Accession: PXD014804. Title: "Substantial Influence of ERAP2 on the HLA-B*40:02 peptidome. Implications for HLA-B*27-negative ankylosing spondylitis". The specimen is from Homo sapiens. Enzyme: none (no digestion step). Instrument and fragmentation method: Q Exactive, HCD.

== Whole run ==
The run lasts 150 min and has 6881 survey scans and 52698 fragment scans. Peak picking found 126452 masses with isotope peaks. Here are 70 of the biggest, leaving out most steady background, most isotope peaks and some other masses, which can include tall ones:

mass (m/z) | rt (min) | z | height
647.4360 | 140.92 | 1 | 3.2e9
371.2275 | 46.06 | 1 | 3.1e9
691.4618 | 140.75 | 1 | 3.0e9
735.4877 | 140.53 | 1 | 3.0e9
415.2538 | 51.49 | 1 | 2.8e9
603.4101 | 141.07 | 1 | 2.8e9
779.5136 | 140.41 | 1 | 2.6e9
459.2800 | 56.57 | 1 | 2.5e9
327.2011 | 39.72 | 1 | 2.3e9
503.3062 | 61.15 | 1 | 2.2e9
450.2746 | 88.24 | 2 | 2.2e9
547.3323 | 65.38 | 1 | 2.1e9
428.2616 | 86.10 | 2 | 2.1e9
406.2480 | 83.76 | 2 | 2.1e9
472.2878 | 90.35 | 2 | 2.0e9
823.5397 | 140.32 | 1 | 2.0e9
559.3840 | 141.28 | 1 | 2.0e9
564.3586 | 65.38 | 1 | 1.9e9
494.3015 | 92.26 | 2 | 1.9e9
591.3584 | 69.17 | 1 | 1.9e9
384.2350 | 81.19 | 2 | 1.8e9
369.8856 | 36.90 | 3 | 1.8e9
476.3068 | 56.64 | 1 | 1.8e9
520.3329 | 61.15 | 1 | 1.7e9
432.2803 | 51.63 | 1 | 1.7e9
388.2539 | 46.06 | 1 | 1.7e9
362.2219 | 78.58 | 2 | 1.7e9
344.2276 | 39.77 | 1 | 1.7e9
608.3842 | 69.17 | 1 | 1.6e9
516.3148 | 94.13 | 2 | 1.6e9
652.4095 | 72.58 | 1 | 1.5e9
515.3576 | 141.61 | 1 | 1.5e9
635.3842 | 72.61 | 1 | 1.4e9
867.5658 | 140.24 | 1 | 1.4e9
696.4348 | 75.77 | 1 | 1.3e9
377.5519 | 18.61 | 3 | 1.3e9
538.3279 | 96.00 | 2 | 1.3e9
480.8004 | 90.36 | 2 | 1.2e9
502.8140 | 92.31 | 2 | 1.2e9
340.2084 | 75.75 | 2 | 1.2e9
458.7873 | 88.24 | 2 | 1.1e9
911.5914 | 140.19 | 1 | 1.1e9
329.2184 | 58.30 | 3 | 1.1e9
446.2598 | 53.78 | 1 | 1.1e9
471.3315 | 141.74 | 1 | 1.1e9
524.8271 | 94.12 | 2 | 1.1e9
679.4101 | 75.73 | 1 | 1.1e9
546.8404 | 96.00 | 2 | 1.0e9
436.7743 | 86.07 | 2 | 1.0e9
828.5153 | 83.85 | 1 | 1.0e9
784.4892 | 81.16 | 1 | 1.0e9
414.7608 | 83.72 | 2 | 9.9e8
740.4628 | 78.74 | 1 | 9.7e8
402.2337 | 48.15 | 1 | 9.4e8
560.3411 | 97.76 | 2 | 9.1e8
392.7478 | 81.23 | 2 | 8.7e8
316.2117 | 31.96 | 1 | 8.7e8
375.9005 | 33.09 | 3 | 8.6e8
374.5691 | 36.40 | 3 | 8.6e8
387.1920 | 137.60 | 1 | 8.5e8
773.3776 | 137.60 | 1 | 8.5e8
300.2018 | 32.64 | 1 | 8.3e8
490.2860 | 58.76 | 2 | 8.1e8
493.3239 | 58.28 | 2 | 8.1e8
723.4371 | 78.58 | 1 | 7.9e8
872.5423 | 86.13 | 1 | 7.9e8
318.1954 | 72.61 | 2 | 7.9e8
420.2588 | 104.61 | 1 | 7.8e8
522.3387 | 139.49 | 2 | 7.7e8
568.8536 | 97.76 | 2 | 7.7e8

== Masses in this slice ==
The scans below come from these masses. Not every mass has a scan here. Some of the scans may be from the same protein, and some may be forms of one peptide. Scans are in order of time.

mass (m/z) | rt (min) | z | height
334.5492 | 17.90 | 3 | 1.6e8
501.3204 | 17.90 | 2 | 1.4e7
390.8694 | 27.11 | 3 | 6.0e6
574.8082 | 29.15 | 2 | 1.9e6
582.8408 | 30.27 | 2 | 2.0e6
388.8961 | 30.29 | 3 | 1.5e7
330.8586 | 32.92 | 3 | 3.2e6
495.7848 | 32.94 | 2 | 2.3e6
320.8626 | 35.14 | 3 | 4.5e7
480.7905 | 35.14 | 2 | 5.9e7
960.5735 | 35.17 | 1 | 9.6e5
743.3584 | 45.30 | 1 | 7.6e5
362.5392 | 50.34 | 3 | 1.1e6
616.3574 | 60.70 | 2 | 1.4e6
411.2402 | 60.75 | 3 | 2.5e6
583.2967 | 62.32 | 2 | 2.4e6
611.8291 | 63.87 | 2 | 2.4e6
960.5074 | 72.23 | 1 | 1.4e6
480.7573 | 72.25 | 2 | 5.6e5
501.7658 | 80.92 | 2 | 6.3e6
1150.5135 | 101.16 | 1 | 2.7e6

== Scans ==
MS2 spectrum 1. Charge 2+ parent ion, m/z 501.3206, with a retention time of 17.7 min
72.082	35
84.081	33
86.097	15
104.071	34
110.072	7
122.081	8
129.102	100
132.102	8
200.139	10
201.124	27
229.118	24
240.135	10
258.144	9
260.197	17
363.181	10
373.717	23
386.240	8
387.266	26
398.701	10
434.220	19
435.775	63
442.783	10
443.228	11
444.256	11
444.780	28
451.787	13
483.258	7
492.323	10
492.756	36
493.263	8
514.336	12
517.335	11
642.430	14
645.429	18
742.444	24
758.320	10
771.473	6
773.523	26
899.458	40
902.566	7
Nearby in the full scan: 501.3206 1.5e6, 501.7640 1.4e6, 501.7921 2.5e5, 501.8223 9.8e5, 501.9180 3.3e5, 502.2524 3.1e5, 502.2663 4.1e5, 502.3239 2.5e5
Proposed sequence: VEKKSVAKL
Assignment confidence: 99%
From: Proteasome subunit alpha type-7 (PSMA7, O14818) (or a close relative)
What each peak is:
435.775  b8++
72.082  imm(V)
84.081  imm(K-NH3)
201.124  a2
773.523  y7
387.266  y7++
742.444  b7
229.118  b2
645.429  y6
260.197  y2
86.097  imm(L/I)
451.787  y8++
517.335  y5
442.783  y8-H2O++
240.135  EK-H2O internal
200.139  AK internal
258.144  EK internal
132.102  y1
386.240  EKK internal
902.566  y8

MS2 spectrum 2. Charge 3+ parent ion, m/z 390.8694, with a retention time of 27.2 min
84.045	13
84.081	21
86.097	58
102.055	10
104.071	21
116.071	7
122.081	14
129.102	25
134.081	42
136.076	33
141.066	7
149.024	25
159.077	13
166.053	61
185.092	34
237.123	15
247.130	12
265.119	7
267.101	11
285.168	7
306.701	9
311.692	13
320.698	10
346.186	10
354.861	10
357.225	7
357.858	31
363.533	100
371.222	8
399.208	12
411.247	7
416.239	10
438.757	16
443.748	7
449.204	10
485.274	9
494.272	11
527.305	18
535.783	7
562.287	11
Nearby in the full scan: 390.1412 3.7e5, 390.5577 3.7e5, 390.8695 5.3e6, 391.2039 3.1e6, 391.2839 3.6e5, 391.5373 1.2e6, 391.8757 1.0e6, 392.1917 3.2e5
Proposed sequence: RQNKLTYTM[Oxidation]
Assignment confidence: 99%
From: U5 small nuclear ribonucleoprotein 40 kDa protein (SNRNP40, Q96DI7)
What each peak is:
166.053  y1
86.097  imm(L/I)
134.081  b2-H2O++
136.076  imm(Y)
84.081  imm(K-NH3)
527.305  b4
311.692  b5-H2O++
84.045  imm(Q-NH3)
399.208  b3
494.272  b8-H2O++
267.101  y2
320.698  b5++
102.055  y1-CH4SO
371.222  b6++
443.748  b7-H2O++
285.168  b2

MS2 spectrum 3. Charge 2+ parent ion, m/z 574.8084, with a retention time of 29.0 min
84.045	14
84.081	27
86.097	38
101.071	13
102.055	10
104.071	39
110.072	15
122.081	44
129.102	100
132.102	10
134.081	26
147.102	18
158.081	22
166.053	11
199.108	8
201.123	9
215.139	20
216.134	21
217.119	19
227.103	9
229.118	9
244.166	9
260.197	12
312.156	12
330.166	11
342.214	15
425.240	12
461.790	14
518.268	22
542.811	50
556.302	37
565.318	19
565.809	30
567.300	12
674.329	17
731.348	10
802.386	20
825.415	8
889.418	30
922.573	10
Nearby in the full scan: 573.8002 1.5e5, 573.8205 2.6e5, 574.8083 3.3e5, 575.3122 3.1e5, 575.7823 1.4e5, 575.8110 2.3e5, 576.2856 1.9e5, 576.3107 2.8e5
Proposed sequence: unknown

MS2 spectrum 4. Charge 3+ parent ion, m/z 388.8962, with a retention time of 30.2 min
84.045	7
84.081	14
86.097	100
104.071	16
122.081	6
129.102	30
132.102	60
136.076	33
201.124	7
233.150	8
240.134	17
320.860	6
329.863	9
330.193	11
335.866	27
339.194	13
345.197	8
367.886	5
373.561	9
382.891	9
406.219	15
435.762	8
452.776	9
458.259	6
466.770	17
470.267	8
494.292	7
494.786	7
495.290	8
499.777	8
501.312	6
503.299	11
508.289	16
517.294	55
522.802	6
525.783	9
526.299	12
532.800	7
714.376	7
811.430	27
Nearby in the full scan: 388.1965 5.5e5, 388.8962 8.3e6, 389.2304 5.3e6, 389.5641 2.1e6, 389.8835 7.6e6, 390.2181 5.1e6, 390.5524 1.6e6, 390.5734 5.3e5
Proposed sequence: YERKKNLTL
Assignment confidence: 90%
From: Alpha-1,3/1,6-mannosyltransferase ALG2 (ALG2, Q9H553)
What each peak is:
86.097  imm(L/I)
132.102  y1
517.294  b8++
136.076  imm(Y)
466.770  b7++
508.289  b8-H2O++
84.081  imm(K-NH3)
382.891  prec-H2O+++
233.150  y2
84.045  imm(E-H2O)
458.259  b7-NH3++
501.312  y8++

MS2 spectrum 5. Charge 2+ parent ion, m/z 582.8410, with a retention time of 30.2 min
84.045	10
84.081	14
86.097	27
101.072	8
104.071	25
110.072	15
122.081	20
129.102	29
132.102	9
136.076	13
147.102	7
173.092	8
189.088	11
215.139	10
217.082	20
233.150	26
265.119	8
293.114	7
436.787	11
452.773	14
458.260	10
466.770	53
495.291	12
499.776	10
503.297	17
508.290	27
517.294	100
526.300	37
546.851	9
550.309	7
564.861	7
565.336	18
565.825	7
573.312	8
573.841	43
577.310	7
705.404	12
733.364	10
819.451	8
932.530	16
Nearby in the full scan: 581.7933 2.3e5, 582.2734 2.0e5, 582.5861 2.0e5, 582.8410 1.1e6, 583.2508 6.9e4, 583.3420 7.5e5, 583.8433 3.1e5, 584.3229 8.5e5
The same neutral mass as scan 4, at another charge and at about the same time. Recurring here: scan 4's b7++, b8++, y1 and y2.
Proposed sequence: YERKKNLTL
Assignment confidence: 99%
From: Alpha-1,3/1,6-mannosyltransferase ALG2 (ALG2, Q9H553)
What each peak is:
517.294  b8++
466.770  b7++
573.841  prec-H2O++
86.097  imm(L/I)
508.290  b8-H2O++
233.150  y2
932.530  b7
84.081  imm(K-NH3)
136.076  imm(Y)
705.404  b5
436.787  y7++
215.139  y2-H2O
458.260  b7-NH3++
84.045  imm(E-H2O)
132.102  y1
265.119  a2
819.451  b6
577.310  b4
293.114  b2

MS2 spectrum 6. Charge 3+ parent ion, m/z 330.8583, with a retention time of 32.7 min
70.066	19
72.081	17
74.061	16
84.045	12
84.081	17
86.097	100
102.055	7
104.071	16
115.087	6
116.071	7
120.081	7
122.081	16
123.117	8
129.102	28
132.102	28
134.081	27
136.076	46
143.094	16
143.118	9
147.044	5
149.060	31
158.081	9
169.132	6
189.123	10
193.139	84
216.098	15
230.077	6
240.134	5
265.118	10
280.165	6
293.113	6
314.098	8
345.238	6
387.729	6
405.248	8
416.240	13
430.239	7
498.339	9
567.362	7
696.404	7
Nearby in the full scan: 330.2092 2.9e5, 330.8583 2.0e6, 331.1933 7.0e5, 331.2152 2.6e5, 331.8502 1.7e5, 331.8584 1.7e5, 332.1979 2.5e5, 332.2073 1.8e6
Proposed sequence: YEKGKPVGL
Assignment confidence: 90%
From: SURP and G-patch domain-containing protein 1 (SUGP1, Q8IWZ8)
What each peak is:
86.097  imm(L/I)
136.076  imm(Y)
132.102  y1
70.066  imm(P)
72.081  imm(V)
84.081  imm(K-NH3)
84.045  imm(E-H2O)
265.118  a2
189.123  y2
405.248  y8-H2O++
430.239  b8++
102.055  imm(E)
293.113  b2

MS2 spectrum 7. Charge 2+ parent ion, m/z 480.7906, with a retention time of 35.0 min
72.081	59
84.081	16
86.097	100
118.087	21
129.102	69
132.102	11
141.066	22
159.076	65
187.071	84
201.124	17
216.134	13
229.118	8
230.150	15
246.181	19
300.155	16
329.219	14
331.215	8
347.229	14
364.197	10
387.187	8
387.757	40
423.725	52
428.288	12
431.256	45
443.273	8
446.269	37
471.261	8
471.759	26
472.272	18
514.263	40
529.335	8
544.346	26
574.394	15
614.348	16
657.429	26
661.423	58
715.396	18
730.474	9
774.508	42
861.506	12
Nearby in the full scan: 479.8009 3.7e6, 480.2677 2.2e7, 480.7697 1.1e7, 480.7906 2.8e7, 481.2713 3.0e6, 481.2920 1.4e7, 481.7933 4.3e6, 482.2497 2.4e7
Proposed sequence: GELSKVTKV
Assignment confidence: 99%
From: NADH dehydrogenase [ubiquinone] 1 alpha subcomplex subunit 8 (NDUFA8, P51970)
What each peak is:
86.097  imm(L/I)
187.071  b2
159.076  a2
72.081  imm(V)
661.423  y6
774.508  y7
387.757  y7++
118.087  y1
246.181  y2
715.396  b7
472.272  prec-NH3++
201.124  LS internal
614.348  b6
300.155  b3
84.081  imm(K-NH3)
574.394  y5
230.150  TK internal
347.229  y3
329.219  y3-H2O
216.134  SK internal
428.288  y4-H2O
443.273  y8-H2O++
387.187  b4
331.215  y6++

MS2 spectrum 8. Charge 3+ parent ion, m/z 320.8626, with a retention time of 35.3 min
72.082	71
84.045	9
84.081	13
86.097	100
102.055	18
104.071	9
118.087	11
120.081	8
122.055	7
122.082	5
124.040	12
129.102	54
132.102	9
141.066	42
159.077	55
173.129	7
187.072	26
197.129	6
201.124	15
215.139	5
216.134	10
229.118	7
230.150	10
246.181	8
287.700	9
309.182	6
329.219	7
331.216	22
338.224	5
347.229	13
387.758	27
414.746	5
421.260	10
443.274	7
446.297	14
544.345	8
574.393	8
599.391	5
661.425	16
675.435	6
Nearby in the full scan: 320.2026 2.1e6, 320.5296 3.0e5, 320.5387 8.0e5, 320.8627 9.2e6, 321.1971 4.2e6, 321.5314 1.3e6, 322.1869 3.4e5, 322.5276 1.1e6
The same neutral mass as scan 7, in a different charge state and at about the same time. Recurring here: scan 7's b2, y1, y2, y3, y5, y6, y6++ and y7++.
Proposed sequence: GELSKVTKV
Assignment confidence: 98%
From: NADH dehydrogenase [ubiquinone] 1 alpha subcomplex subunit 8 (NDUFA8, P51970)
What each peak is:
86.097  imm(L/I)
72.082  imm(V)
159.077  a2
387.758  y7++
187.072  b2
331.216  y6++
102.055  imm(E)
661.425  y6
201.124  LS internal
446.297  y4
84.081  imm(K-NH3)
347.229  y3
118.087  y1
230.150  TK internal
216.134  SK internal
287.700  y5++
84.045  imm(E-H2O)
574.393  y5
246.181  y2
329.219  y3-H2O
443.274  y8-H2O++
173.129  LS-CO internal
215.139  y4-NH3++

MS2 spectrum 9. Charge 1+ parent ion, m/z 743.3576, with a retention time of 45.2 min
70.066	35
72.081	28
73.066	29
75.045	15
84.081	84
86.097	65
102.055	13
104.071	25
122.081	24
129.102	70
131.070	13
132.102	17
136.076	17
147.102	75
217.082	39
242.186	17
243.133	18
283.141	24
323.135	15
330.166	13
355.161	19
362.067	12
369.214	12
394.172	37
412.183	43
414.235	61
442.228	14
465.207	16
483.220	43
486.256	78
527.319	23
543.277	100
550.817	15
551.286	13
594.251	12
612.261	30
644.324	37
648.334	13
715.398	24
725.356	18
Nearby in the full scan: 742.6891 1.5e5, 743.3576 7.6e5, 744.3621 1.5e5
Proposed sequence: AEGPGAEL
Assignment confidence: 99%
From: Phosphoinositide 3-kinase regulatory subunit 6 (PIK3R6, Q5UE93)
What each peak is:
543.277  y6
486.256  y5
86.097  imm(L/I)
483.220  b6
412.183  b5
394.172  b5-H2O
70.066  imm(P)
612.261  b7
283.141  GPGA internal
355.161  b4
243.133  y2-H2O
132.102  y1
465.207  b6-H2O
102.055  imm(E)
594.251  b7-H2O

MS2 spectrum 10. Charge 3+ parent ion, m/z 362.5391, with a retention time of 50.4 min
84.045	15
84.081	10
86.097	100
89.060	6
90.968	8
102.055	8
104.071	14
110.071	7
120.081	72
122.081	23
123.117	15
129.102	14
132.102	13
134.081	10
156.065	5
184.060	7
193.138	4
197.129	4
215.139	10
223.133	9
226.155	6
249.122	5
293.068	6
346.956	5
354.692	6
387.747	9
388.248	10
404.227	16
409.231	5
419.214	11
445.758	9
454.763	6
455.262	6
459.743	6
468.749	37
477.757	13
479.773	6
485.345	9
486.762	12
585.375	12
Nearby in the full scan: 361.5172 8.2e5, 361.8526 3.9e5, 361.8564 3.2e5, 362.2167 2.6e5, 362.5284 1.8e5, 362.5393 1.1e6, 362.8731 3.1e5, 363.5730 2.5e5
Proposed sequence: IEM[Oxidation]IKVSHL
Assignment confidence: 75%
From: WD repeat-containing protein 11 (WDR11, Q9BZH6), if the peptide is right
What each peak is:
86.097  imm(L/I)
468.749  b8-H2O++
84.045  imm(E-H2O)
132.102  y1
477.757  b8++
486.762  y8++
215.139  a2
84.081  imm(K-NH3)
102.055  imm(E)
110.071  imm(H)
455.262  y4
454.763  y8-CH4SO++
409.231  b7++

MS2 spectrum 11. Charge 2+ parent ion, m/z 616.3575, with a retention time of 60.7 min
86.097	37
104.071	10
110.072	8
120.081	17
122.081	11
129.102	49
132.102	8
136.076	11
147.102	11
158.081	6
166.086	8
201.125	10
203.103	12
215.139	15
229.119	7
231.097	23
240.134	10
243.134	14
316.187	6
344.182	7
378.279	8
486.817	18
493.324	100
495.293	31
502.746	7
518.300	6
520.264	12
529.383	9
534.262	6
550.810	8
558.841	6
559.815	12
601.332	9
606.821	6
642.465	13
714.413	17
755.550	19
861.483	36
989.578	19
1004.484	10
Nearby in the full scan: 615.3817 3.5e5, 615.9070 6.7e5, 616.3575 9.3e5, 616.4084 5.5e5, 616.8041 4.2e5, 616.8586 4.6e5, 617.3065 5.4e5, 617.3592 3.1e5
Proposed sequence: IEKFIREPSL
Assignment confidence: 99%
From: Alpha-1,3/1,6-mannosyltransferase ALG2 (ALG2, Q9H553)
What each peak is:
86.097  imm(L/I)
861.483  y7
495.293  y8++
989.578  y8
120.081  imm(F)
714.413  y6
215.139  a2
243.134  b2
559.815  y9++
201.125  y2-H2O
601.332  y5
132.102  y1
550.810  b9++
518.300  b4
316.187  y3

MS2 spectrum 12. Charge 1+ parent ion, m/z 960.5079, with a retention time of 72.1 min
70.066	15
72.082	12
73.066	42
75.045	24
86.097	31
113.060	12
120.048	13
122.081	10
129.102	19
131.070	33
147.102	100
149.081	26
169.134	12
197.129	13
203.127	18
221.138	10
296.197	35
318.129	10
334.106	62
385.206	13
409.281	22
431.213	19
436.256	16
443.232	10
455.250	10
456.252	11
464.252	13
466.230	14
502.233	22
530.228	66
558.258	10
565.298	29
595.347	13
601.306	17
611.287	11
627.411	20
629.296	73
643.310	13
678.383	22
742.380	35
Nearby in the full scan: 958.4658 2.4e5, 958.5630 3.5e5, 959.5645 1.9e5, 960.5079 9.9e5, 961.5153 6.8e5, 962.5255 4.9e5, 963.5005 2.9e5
Proposed sequence: ADM[Oxidation]PVVITV
Assignment confidence: 98%
From: NAD(P) transhydrogenase, mitochondrial (NNT, Q13423)
What each peak is:
629.296  b6
530.228  b5
334.106  b3
296.197  PVV internal
742.380  b7
86.097  imm(L/I)
565.298  b6-CH4SO
502.233  a5
409.281  PVVI internal
678.383  b7-CH4SO
627.411  y6
601.306  a6
70.066  imm(P)
466.230  b5-CH4SO
72.082  imm(V)
611.287  b6-H2O
443.232  M[Oxidation]PVV internal

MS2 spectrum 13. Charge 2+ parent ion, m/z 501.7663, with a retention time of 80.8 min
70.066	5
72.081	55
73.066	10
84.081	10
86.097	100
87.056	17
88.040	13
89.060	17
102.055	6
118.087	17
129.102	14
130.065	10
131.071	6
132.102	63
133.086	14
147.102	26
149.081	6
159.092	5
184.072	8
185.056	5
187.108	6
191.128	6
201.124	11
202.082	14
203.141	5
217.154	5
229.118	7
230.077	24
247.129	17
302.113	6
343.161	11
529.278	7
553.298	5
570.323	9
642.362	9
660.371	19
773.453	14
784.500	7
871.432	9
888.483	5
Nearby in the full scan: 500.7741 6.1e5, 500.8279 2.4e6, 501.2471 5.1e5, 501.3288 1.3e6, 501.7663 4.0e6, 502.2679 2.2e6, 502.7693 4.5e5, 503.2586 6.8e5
Proposed sequence: NDIKVWDL
Assignment confidence: 99%
From: U5 small nuclear ribonucleoprotein 40 kDa protein (SNRNP40, Q96DI7)
What each peak is:
86.097  imm(L/I)
132.102  y1
72.081  imm(V)
230.077  b2
660.371  y5
87.056  a1
247.129  y2
773.453  y6
202.082  a2
88.040  imm(D)
343.161  b3
84.081  imm(K-NH3)
871.432  b7
570.323  b5
642.362  y5-H2O
529.278  KVWD internal
229.118  y2-H2O
302.113  WD internal
888.483  y7
553.298  b5-NH3
159.092  imm(W)

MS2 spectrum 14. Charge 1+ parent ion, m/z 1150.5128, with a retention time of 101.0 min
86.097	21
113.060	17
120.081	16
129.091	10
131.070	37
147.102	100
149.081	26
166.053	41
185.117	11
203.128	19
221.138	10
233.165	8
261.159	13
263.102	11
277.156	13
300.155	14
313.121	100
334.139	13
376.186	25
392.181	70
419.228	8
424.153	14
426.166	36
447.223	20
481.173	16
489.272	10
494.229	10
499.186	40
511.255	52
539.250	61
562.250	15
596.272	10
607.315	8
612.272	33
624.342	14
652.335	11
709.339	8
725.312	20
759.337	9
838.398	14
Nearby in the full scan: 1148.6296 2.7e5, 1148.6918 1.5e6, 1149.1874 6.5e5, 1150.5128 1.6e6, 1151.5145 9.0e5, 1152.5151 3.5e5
Proposed sequence: IYDFIGEFM[Oxidation]
Assignment confidence: 99%
From: BOS complex subunit TMEM147 (TMEM147, Q9BVK8)
What each peak is:
313.121  y2
392.181  b3
539.250  b4
511.255  a4
166.053  y1
499.186  y4
426.166  YDF internal
612.272  y5
376.186  DFI internal
86.097  imm(L/I)
447.223  FIGE internal
120.081  imm(F)
481.173  y4-H2O
424.153  y3-H2O
300.155  IGE internal
838.398  b7
624.342  a5
334.139  GEF internal
261.159  FI internal
277.156  b2
263.102  DF internal
652.335  b5
759.337  y6
233.165  FI-CO internal

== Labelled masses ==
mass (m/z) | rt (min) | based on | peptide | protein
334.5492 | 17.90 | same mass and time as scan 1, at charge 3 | VEKKSVAKL | PSMA7 (or a close relative)
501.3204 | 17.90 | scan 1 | VEKKSVAKL | PSMA7 (or a close relative)
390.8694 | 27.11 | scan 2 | RQNKLTYTM[Oxidation] | SNRNP40
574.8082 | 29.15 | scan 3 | unlabelled | -
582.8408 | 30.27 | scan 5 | YERKKNLTL | ALG2
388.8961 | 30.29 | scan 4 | YERKKNLTL | ALG2
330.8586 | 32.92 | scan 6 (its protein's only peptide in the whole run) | YEKGKPVGL | SUGP1 (rests on one peptide)
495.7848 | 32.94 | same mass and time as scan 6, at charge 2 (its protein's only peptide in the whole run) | YEKGKPVGL | SUGP1 (rests on one peptide)
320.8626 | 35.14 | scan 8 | GELSKVTKV | NDUFA8
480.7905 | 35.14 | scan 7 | GELSKVTKV | NDUFA8
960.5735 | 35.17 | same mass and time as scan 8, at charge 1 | GELSKVTKV | NDUFA8
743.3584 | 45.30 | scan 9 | AEGPGAEL | PIK3R6
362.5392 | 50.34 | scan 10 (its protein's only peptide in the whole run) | IEM[Oxidation]IKVSHL (uncertain) | WDR11, if the peptide is right (rests on one peptide)
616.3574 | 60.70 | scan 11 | IEKFIREPSL | ALG2
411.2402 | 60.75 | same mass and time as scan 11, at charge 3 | IEKFIREPSL | ALG2
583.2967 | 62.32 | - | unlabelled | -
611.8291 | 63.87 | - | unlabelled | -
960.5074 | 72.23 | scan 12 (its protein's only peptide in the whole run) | ADM[Oxidation]PVVITV | NNT (rests on one peptide)
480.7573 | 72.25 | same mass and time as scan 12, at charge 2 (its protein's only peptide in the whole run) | ADM[Oxidation]PVVITV | NNT (rests on one peptide)
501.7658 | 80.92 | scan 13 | NDIKVWDL | SNRNP40
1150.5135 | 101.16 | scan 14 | IYDFIGEFM[Oxidation] | TMEM147

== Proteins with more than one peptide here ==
- Scans 2 and 13: 2 peptides of U5 small nuclear ribonucleoprotein 40 kDa protein (SNRNP40, Q96DI7). These scans cover residues 215-231 of its 357 residues.
- Scans 4, 5 and 11: 2 peptides of Alpha-1,3/1,6-mannosyltransferase ALG2 (ALG2, Q9H553). These scans cover residues 234-242 and 373-382 of its 416 residues.